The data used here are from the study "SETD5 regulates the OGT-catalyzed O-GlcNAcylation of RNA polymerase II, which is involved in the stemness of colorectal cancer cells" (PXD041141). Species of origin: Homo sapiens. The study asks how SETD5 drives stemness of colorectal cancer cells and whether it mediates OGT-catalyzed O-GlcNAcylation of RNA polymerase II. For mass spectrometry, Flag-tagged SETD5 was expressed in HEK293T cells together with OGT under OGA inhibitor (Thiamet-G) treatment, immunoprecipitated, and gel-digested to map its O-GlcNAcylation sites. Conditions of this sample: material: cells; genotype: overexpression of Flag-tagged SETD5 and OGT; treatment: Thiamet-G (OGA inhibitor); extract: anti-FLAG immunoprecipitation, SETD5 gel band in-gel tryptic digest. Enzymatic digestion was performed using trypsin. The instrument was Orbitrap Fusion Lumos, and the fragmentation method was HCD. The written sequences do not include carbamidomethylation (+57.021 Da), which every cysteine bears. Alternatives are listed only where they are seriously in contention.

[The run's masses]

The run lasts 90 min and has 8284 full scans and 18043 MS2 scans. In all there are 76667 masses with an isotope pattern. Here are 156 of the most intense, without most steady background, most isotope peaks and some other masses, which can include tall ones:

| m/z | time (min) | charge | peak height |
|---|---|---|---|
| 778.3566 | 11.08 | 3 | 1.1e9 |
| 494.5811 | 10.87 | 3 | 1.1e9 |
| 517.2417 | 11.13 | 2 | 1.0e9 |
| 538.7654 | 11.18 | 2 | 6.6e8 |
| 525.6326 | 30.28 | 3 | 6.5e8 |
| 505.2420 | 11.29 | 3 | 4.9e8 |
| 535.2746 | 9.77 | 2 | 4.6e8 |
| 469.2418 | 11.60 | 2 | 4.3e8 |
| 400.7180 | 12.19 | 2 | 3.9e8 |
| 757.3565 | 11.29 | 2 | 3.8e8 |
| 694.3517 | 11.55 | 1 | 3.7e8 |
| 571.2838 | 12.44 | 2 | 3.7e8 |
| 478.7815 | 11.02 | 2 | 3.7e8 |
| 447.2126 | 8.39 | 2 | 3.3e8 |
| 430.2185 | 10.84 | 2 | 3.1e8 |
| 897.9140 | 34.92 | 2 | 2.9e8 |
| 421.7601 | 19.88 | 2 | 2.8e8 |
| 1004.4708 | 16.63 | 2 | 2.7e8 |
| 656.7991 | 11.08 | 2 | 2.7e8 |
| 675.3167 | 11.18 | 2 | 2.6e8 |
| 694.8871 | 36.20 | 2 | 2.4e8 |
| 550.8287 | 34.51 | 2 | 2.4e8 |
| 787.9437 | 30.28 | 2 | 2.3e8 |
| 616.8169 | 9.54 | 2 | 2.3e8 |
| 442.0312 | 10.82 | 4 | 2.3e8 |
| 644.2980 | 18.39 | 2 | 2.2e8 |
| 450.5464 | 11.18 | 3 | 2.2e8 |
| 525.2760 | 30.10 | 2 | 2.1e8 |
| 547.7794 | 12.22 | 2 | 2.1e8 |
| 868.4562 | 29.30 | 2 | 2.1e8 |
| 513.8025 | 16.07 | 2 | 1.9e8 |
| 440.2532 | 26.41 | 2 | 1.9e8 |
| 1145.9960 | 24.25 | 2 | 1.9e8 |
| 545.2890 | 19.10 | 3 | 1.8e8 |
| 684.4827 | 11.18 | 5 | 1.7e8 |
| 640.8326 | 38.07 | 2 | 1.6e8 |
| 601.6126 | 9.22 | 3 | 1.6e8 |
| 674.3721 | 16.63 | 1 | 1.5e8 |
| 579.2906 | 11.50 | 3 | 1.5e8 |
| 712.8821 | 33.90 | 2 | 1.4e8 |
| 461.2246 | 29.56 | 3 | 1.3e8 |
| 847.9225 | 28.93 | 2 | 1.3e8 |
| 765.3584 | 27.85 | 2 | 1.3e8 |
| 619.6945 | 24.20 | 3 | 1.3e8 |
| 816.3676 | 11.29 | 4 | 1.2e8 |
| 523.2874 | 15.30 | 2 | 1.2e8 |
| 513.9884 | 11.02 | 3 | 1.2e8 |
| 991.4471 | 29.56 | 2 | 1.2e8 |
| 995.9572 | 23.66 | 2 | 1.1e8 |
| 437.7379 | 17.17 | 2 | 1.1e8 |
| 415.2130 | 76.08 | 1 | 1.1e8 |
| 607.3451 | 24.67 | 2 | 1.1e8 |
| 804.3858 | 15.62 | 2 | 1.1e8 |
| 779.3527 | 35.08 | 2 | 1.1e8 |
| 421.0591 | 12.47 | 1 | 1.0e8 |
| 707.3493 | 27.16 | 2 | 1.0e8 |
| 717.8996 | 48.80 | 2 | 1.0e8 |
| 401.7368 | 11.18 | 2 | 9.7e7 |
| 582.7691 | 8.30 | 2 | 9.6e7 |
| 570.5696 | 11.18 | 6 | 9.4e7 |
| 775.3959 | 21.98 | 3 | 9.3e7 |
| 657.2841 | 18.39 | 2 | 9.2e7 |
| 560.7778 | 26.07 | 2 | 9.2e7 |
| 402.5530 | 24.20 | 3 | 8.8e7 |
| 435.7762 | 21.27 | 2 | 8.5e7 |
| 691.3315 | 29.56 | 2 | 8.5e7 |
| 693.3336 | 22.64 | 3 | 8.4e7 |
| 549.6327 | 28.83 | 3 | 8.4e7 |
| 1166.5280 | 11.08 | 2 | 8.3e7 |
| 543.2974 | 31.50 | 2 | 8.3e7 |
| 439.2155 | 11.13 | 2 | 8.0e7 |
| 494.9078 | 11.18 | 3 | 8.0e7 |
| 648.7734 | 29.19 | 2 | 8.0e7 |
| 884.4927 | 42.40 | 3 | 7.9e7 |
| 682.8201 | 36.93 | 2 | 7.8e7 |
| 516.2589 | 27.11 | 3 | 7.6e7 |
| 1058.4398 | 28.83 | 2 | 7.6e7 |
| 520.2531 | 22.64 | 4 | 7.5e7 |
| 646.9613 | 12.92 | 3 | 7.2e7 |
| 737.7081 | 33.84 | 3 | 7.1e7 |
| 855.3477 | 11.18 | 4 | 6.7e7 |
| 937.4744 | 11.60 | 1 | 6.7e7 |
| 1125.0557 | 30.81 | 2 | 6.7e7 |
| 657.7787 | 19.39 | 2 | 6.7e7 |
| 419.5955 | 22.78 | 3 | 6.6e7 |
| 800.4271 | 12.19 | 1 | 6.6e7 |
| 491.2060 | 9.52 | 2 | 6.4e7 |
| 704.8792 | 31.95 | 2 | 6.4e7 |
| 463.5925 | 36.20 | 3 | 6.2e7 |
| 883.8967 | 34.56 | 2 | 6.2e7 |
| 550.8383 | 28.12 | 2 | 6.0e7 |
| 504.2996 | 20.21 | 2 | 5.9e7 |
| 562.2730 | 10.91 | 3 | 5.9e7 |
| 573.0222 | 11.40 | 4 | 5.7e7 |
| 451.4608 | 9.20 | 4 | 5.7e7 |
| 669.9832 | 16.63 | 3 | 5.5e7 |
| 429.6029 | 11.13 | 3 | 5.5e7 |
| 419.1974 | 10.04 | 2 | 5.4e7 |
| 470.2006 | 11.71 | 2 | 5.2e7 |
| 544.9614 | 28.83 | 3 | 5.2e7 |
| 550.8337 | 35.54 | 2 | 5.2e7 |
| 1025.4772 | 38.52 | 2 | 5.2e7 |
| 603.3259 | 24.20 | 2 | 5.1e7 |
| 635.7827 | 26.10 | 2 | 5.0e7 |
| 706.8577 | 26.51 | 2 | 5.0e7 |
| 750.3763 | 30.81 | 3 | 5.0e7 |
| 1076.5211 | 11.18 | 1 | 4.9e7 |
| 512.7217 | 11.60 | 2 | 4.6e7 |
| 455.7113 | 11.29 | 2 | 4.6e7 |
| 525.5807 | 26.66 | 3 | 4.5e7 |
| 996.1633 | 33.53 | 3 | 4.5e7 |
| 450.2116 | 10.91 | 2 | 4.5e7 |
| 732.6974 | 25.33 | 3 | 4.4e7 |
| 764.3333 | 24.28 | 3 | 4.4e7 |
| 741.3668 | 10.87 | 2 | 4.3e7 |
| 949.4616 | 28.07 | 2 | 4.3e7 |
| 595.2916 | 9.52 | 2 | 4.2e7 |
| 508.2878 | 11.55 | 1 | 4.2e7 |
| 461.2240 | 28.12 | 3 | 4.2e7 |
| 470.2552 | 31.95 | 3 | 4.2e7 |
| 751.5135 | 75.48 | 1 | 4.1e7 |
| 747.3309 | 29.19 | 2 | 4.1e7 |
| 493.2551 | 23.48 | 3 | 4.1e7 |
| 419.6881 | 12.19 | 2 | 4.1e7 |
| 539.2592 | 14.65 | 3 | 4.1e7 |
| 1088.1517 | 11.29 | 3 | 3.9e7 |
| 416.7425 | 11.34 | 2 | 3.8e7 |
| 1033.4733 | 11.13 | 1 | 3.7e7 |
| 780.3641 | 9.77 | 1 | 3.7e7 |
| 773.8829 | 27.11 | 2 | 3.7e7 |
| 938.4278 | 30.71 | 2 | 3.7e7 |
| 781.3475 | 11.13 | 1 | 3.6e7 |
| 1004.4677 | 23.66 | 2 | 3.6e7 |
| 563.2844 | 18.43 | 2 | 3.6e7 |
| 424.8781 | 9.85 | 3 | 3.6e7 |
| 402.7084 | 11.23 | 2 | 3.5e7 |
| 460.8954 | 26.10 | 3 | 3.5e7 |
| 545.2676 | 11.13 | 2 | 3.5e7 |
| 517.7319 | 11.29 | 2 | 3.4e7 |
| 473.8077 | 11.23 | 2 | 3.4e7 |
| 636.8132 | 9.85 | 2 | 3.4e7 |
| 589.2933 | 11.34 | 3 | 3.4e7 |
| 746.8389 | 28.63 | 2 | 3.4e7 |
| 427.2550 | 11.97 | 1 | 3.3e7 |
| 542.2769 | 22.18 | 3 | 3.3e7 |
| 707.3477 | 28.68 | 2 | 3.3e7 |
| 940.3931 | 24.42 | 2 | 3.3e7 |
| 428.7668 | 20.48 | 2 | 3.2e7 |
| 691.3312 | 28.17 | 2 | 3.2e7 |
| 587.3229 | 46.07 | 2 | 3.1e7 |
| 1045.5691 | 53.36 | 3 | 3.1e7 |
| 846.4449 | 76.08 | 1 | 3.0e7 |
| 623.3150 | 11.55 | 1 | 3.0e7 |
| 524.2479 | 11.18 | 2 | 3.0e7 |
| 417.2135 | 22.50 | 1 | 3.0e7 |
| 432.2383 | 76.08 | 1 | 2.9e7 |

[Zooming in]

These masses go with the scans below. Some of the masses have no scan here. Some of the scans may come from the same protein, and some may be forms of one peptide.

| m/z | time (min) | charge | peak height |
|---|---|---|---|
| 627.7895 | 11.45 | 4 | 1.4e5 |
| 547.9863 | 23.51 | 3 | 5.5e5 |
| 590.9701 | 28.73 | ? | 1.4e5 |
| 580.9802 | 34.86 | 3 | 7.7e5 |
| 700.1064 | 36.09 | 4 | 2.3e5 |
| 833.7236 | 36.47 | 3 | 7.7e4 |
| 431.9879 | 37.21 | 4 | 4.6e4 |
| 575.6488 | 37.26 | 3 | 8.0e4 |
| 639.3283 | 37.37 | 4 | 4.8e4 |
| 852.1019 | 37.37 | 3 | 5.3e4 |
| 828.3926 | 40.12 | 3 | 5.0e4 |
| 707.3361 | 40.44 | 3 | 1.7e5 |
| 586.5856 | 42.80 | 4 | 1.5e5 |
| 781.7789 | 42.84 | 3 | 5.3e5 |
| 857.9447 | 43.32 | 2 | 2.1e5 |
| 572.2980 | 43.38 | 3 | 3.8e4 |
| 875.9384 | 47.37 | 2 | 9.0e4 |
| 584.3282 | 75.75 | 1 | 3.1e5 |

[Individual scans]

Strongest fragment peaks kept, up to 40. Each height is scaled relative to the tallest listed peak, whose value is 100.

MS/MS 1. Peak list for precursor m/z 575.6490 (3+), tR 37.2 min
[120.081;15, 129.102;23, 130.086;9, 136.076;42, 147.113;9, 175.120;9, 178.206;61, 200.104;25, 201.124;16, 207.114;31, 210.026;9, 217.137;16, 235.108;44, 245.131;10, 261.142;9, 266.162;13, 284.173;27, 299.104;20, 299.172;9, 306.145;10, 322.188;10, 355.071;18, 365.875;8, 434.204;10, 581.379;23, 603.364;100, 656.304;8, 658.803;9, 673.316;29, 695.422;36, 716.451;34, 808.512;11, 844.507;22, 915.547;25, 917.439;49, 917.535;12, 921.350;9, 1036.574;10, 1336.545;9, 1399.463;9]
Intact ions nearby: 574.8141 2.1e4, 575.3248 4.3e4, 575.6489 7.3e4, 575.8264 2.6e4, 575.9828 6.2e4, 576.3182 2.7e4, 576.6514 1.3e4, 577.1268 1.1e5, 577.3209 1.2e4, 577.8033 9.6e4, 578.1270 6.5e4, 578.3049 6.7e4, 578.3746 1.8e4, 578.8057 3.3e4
Putative peptide: MLFHGSPFINAIIHK [99%]
Source protein: Poly [ADP-ribose] polymerase tankyrase-1 (TNKS, O95271)
Annotation: 147.113: y1 | 284.173: y2 | 581.379: y5 | 695.422: y6 | 808.512: y7 | 245.131: b2 | 673.316: b6 | 917.439: b8 | 129.102: y1-H2O | 130.086: y1-NH3 | 266.162: y2-H2O | 217.137: a2 | 299.172: int INA | 120.081: Imm-F
Probably co-isolated: YAAQLPALFR (2+, m/z 575.32): 175.120: y1 | 235.108: b2 | 306.145: b3 | 322.188: y2 | 434.204: b4 | 603.364: y5 | 716.451: y6 | 844.507: y7 | 915.547: y8

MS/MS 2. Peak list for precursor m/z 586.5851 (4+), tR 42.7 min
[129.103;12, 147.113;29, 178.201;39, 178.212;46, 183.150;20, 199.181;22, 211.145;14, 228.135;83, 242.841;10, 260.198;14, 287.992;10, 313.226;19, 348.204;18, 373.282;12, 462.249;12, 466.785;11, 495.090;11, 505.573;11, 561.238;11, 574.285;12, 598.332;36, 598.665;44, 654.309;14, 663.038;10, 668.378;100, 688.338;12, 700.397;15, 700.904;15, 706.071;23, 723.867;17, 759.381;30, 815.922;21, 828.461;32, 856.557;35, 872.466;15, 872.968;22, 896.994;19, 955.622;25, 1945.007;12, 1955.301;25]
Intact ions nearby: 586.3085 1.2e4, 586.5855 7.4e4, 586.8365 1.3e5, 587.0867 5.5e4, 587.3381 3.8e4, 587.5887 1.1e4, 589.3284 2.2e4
Putative peptide: GGLIPLHNAASYGHVDIAALLIK [90%]
Source protein: Poly [ADP-ribose] polymerase tankyrase-1 (TNKS, O95271)
Annotation: 147.113: y1 | 260.198: y2 | 373.282: y3 | 856.557: y8 | 955.622: y9 | 700.397: y13++ | 828.461: y16++ | 896.994: y17++ | 598.332: y17+++ | 668.378: y19+++ | 706.071: y20+++ | 228.135: b3 | 129.103: y1-H2O | 183.150: int IP-CO | 211.145: int IP | 348.204: int PLH | 462.249: int PLHN | 598.665: y17+++ iso1 | 700.904: y13++ iso1

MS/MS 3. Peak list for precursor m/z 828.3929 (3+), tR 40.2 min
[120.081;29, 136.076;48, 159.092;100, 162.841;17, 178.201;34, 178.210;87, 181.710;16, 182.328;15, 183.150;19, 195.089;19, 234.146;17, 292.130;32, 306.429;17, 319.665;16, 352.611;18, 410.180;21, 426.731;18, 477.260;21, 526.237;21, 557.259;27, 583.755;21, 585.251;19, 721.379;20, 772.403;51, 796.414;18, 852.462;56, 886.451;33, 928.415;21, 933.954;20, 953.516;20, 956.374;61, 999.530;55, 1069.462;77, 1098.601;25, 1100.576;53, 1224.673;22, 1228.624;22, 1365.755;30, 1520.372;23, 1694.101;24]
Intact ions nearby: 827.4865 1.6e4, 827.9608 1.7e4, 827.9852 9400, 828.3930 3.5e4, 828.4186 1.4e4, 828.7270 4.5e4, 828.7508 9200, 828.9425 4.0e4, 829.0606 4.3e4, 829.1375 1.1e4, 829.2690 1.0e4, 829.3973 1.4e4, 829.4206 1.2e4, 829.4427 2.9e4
Putative peptide: HGACVNAMDLWQFTPLHEAASK [90%]
Source protein: Poly [ADP-ribose] polymerase tankyrase-1 (TNKS, O95271) (or a close relative)
Annotation: 234.146: y2 | 852.462: y8 | 426.731: y8++ | 953.516: y9 | 477.260: y9++ | 1100.576: y10 | 1228.624: y11 | 195.089: b2 | 956.374: b9 | 1069.462: b10 | 120.081: Imm-F | 159.092: Imm-W

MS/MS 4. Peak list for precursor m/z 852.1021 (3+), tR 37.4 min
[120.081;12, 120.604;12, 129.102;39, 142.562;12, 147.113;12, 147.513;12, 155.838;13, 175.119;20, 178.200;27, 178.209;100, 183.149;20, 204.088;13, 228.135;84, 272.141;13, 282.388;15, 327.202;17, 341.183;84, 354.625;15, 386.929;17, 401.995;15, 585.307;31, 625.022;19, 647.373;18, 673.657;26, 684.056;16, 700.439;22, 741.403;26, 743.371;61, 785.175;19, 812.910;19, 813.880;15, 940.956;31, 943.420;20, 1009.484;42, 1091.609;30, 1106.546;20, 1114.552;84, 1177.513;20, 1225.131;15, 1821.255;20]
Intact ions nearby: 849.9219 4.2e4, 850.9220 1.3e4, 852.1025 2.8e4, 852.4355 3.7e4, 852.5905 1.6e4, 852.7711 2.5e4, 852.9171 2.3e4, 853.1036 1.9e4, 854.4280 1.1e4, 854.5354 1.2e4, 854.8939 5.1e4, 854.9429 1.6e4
Putative peptide: GGLVPLHNACSYGHYEVAELLVR [90%]
Source protein: Poly [ADP-ribose] polymerase tankyrase-1 (TNKS, O95271)
Annotation: 175.119: y1 | 700.439: y6 | 1091.609: y9 | 940.956: y16++ | 1009.484: y17++ | 1114.552: y19++ | 228.135: b3 | 327.202: b4 | 1106.546: b11 | 813.880: b15++

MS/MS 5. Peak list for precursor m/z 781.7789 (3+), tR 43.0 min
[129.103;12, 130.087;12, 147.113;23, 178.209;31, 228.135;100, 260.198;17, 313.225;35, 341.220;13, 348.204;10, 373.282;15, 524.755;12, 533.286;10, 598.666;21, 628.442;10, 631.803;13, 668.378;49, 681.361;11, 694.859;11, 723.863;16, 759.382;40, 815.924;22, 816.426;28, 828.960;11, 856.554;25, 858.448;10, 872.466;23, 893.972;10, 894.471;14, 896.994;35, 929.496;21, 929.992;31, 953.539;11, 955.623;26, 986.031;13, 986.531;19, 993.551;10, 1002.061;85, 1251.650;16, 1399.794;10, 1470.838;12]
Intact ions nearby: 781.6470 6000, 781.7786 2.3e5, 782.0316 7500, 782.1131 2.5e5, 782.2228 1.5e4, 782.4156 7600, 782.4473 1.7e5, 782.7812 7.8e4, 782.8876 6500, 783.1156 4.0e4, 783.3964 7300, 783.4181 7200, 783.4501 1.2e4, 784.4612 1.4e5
Same neutral mass as scan 2, in a different charge state and at about the same time. The peaks in common include scan 2's b3, y1, y2, y3, y8, y9 and y17++.
Putative peptide: GGLIPLHNAASYGHVDIAALLIK [99%]
Source protein: Poly [ADP-ribose] polymerase tankyrase-1 (TNKS, O95271)
Annotation: 147.113: y1 | 260.198: y2 | 373.282: y3 | 628.442: y6 | 856.554: y8 | 955.623: y9 | 1399.794: y13 | 1470.838: y14 | 896.994: y17++ | 953.539: y18++ | 1002.061: y19++ | 228.135: b3 | 341.220: b4 | 1251.650: b13 | 694.859: b14++ | 858.448: b17++ | 893.972: b18++ | 929.496: b19++ | 986.031: b20++ | 129.103: y1-H2O | 130.087: y1-NH3 | 993.551: y19-NH3++ | 313.225: a4 | 348.204: int PLH | 533.286: int PLHNA | 894.471: b18++ iso1 | 929.992: b19++ iso1 | 986.531: b20++ iso1

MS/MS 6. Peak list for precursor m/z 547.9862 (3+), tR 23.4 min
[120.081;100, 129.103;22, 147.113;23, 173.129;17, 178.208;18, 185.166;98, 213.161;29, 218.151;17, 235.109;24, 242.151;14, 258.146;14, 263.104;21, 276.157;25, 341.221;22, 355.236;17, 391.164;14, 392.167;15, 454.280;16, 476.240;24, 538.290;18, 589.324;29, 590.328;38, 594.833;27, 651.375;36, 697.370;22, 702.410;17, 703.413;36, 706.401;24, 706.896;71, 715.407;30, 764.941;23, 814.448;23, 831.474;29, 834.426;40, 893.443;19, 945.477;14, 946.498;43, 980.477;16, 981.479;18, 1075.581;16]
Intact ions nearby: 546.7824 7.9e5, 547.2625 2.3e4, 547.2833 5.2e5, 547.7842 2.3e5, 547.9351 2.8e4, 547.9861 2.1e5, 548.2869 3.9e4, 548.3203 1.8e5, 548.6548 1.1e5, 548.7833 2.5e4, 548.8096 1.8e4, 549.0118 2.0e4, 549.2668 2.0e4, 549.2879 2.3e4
Putative peptide: IVQLLLQHGADVHAK [99%]
Source protein: Poly [ADP-ribose] polymerase tankyrase-1 (TNKS, O95271) (or a close relative)
Annotation: 147.113: y1 | 218.151: y2 | 454.280: y4 | 697.370: y7 | 834.426: y8 | 1075.581: y10 | 538.290: y10++ | 651.375: y12++ | 715.407: y13++ | 764.941: y14++ | 213.161: b2 | 341.221: b3 | 129.103: y1-H2O | 276.157: y5-H2O++ | 706.401: y13-H2O++ | 706.896: y13-NH3++ | 185.166: a2 | 242.151: int QL | 355.236: int QLL
Probably co-isolated: FDQLLAEEK (2+, m/z 546.78): 263.104: b2 | 391.164: b3 | 476.240: y4 | 589.324: y5 | 702.410: y6

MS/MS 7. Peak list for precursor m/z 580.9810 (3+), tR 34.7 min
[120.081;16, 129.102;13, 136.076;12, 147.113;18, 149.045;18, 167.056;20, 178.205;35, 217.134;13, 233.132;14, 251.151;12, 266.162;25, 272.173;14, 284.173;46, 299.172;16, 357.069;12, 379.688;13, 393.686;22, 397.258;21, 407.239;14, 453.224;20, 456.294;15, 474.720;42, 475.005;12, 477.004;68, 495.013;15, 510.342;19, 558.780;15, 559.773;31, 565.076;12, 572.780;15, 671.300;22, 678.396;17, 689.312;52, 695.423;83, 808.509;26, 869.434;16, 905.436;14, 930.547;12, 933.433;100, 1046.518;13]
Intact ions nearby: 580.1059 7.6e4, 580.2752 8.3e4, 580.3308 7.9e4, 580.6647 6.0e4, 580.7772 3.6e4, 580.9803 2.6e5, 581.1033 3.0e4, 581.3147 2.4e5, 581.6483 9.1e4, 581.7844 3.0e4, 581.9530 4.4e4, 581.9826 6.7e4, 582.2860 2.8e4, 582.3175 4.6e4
Relative to scan 1, this peptide measures about 16.00 Da heavier. Recurring here: scan 1's y1, y2, y6 and y7. Shifted by that mass: that scan's b6 to 689.312, b8 to 933.433.
Putative peptide: M(+15.99)LFHGSPFINAIIHK [99%]
Source protein: Poly [ADP-ribose] polymerase tankyrase-1 (TNKS, O95271)
Annotation: 147.113: y1 | 284.173: y2 | 397.258: y3 | 510.342: y4 | 695.423: y6 | 808.509: y7 | 689.312: b6 | 393.686: b7++ | 933.433: b8 | 1046.518: b9 | 129.102: y1-H2O | 266.162: y2-H2O | 678.396: y6-NH3 | 671.300: b6-H2O | 869.434: b8-CH4SO | 233.132: a2 | 905.436: a8 | 251.151: int IH | 299.172: int INA | 120.081: Imm-F

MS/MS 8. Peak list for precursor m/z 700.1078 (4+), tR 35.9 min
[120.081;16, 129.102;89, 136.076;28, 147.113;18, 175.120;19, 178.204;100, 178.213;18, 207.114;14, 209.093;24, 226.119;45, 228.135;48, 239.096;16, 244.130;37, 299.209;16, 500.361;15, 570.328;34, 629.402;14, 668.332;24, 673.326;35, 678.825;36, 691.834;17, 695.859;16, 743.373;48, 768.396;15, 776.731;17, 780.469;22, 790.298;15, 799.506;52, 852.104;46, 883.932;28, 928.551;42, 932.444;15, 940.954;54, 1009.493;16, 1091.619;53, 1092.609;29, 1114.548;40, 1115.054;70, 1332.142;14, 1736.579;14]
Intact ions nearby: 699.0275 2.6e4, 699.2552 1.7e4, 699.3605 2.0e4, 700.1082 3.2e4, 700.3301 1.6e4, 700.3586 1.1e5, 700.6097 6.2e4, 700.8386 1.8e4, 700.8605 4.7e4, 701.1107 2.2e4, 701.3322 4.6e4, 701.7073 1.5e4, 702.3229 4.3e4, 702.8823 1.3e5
Compared with scan 4, this peptide measures about 243.12 Da heavier. The peaks in common include scan 4's y1, y9, y16++, y17++ and y19++. Moved by the same mass: scan 4's b4 to 570.328 (b6 here).
Putative peptide: DKGGLVPLHNACSYGHYEVAELLVR [99%]
Source protein: Poly [ADP-ribose] polymerase tankyrase-1 (TNKS, O95271)
Annotation: 175.120: y1 | 500.361: y4 | 629.402: y5 | 799.506: y7 | 928.551: y8 | 1091.619: y9 | 768.396: y13++ | 883.932: y15++ | 940.954: y16++ | 1009.493: y17++ | 673.326: y17+++ | 1114.548: y19++ | 743.373: y19+++ | 852.104: y23+++ | 244.130: b2 | 570.328: b6 | 780.469: b8 | 932.444: y16-NH3++ | 226.119: b2-H2O | 695.859: prec-NH3++++ | 228.135: int GGL | 136.076: Imm-Y | 1115.054: y19++ iso1

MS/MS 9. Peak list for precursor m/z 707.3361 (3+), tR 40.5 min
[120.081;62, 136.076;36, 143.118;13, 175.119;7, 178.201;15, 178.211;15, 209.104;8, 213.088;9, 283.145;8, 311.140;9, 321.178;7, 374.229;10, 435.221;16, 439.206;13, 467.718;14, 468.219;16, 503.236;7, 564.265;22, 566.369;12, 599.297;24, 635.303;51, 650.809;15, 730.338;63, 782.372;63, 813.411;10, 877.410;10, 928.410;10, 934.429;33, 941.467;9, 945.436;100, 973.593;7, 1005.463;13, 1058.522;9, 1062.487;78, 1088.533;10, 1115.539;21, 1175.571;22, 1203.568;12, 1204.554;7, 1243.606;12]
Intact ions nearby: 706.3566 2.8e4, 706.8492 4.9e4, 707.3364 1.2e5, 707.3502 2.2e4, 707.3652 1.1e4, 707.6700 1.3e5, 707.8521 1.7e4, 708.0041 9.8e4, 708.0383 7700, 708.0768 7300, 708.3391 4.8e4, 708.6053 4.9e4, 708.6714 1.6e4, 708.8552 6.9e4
Putative peptide: HAYIGGMFGAGIYFAENSSK [99%]
Source protein: Poly [ADP-ribose] polymerase tankyrase-1 (TNKS, O95271) (or a close relative)
Annotation: 321.178: y3 | 435.221: y4 | 564.265: y5 | 635.303: y6 | 782.372: y7 | 945.436: y8 | 1058.522: y9 | 1115.539: y10 | 1243.606: y12 | 209.104: b2 | 599.297: b6 | 730.338: b7 | 877.410: b8 | 439.206: b8++ | 934.429: b9 | 467.718: b9++ | 1005.463: b10 | 503.236: b10++ | 1062.487: b11 | 1175.571: b12 | 928.410: y8-NH3 | 283.145: int YF-CO | 311.140: int YF | 120.081: Imm-F | 136.076: Imm-Y | 468.219: b9++ iso1

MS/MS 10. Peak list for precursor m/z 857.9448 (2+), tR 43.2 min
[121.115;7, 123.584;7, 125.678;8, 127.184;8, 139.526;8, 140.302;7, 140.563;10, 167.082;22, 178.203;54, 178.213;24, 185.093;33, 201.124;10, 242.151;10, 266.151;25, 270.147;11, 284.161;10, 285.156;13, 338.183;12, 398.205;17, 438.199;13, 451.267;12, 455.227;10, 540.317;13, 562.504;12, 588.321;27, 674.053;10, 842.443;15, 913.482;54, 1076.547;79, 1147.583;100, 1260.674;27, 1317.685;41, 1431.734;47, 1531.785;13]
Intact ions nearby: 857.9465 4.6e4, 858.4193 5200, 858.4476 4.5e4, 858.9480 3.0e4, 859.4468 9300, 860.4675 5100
Putative peptide: PSVNGLAYAEYVIYR [99%]
Source protein: Poly [ADP-ribose] polymerase tankyrase-1 (TNKS, O95271)
Annotation: 338.183: y2 | 451.267: y3 | 842.443: y6 | 913.482: y7 | 1076.547: y8 | 1147.583: y9 | 1260.674: y10 | 1317.685: y11 | 1431.734: y12 | 185.093: b2 | 284.161: b3 | 398.205: b4 | 455.227: b5 | 167.082: b2-H2O | 266.151: b3-H2O | 438.199: b5-NH3 | 242.151: int GLA | 285.156: int NGL

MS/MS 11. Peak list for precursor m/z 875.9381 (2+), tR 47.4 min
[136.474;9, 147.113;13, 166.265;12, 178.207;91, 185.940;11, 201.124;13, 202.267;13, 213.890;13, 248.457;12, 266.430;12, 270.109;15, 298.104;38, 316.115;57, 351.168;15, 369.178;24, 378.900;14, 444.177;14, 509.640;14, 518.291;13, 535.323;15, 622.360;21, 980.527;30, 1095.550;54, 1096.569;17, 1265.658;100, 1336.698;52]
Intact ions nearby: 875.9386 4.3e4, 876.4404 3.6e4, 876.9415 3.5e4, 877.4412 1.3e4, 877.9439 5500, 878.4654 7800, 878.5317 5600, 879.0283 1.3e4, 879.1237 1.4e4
Putative peptide: EGEVAGLDMNISQFLK [99%]
Source protein: Poly [ADP-ribose] polymerase tankyrase-1 (TNKS, O95271)
Annotation: 147.113: y1 | 535.323: y4 | 622.360: y5 | 980.527: y8 | 1095.550: y9 | 1265.658: y11 | 1336.698: y12 | 316.115: b3 | 518.291: y4-NH3 | 298.104: b3-H2O | 201.124: int IS

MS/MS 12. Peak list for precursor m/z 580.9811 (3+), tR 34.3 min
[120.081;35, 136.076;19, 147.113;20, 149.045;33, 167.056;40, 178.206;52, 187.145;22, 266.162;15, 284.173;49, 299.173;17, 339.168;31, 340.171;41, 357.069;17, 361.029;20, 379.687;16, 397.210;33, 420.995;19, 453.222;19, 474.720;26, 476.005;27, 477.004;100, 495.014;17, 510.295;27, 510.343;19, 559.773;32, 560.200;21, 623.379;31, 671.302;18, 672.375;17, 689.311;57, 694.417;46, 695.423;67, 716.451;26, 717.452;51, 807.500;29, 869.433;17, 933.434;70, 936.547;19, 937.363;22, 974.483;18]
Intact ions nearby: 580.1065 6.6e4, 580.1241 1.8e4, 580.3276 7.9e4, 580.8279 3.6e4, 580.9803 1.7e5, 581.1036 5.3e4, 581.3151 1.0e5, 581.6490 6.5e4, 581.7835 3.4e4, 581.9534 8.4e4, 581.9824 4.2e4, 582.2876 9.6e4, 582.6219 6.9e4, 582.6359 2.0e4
The same precursor as scan 7 and at about the same time. Shared peaks include that scan's b6, b8, y1, y2, y4 and y6.
Putative peptide: M(+15.99)LFHGSPFINAIIHK [90%]
Source protein: Poly [ADP-ribose] polymerase tankyrase-1 (TNKS, O95271)
Annotation: 147.113: y1 | 284.173: y2 | 510.343: y4 | 695.423: y6 | 689.311: b6 | 933.434: b8 | 266.162: y2-H2O | 671.302: b6-H2O | 869.433: b8-CH4SO | 299.173: int INA | 120.081: Imm-F
Probably co-isolated: AHM(+15.99)GM(+15.99)FTELAILYSK (3+, m/z 581.95): 397.210: y3 | 510.295: y4 | 560.200: b5 | 623.379: y5 | 694.417: y6 | 807.500: y7 | 936.547: y8 | 937.363: b8

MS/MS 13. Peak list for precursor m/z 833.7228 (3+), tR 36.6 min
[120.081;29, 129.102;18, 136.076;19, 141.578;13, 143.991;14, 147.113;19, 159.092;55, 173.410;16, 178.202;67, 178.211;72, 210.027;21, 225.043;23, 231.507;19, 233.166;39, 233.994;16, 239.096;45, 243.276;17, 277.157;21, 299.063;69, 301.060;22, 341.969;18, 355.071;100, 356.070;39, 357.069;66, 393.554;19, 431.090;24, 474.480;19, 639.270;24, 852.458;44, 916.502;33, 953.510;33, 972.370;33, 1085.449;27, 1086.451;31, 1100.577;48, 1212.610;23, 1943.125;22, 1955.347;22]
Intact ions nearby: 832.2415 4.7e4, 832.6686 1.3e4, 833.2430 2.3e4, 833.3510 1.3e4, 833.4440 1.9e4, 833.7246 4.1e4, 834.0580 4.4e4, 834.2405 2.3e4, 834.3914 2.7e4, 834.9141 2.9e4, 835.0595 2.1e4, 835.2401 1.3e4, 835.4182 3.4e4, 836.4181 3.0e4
Compared with scan 3, this peptide measures about 15.99 Da heavier. The peaks in common include that scan's y8, y9 and y10. Moved by the same mass: scan 3's b9 to 972.370, b10 to 1085.449.
Putative peptide: HGACVNAM(+15.99)DLWQFTPLHEAASK [90%]
Source protein: Poly [ADP-ribose] polymerase tankyrase-1 (TNKS, O95271) (or a close relative)
Annotation: 147.113: y1 | 852.458: y8 | 953.510: y9 | 1100.577: y10 | 639.270: b6 | 972.370: b9 | 1085.449: b10 | 129.102: y1-H2O | 120.081: Imm-F | 159.092: Imm-W | 1086.451: b10 iso1

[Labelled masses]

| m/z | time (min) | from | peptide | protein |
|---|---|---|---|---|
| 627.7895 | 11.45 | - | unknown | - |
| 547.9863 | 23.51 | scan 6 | IVQLLLQHGADVHAK | TNKS (or a close relative) |
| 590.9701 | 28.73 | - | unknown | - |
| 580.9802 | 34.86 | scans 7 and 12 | M(+15.99)LFHGSPFINAIIHK | TNKS |
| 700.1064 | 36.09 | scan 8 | DKGGLVPLHNACSYGHYEVAELLVR | TNKS |
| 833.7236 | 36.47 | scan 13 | HGACVNAM(+15.99)DLWQFTPLHEAASK | TNKS (or a close relative) |
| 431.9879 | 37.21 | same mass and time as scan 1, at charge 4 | MLFHGSPFINAIIHK | TNKS |
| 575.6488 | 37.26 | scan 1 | MLFHGSPFINAIIHK | TNKS |
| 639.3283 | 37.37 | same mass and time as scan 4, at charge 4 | GGLVPLHNACSYGHYEVAELLVR | TNKS |
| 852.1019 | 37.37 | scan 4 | GGLVPLHNACSYGHYEVAELLVR | TNKS |
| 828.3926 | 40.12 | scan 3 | HGACVNAMDLWQFTPLHEAASK | TNKS (or a close relative) |
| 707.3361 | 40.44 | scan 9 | HAYIGGMFGAGIYFAENSSK | TNKS (or a close relative) |
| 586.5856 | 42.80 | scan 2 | GGLIPLHNAASYGHVDIAALLIK | TNKS |
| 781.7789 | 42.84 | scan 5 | GGLIPLHNAASYGHVDIAALLIK | TNKS |
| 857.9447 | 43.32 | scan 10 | PSVNGLAYAEYVIYR | TNKS |
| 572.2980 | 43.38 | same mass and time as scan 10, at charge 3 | PSVNGLAYAEYVIYR | TNKS |
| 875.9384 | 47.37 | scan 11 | EGEVAGLDMNISQFLK | TNKS |
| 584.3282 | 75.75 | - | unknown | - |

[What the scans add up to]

- Scans 1, 2, 3, 4, 5, 6, 7, 8, 9, 10, 11, 12 and 13: 9 peptides of Poly [ADP-ribose] polymerase tankyrase-1 (TNKS, O95271). These scans cover residues 384-398, 424-445, 714-738, 869-891, 1021-1036, 1181-1195, 1201-1220 and 1282-1296 of its 1327 residues. 3 of the peptides could also come from a close relative.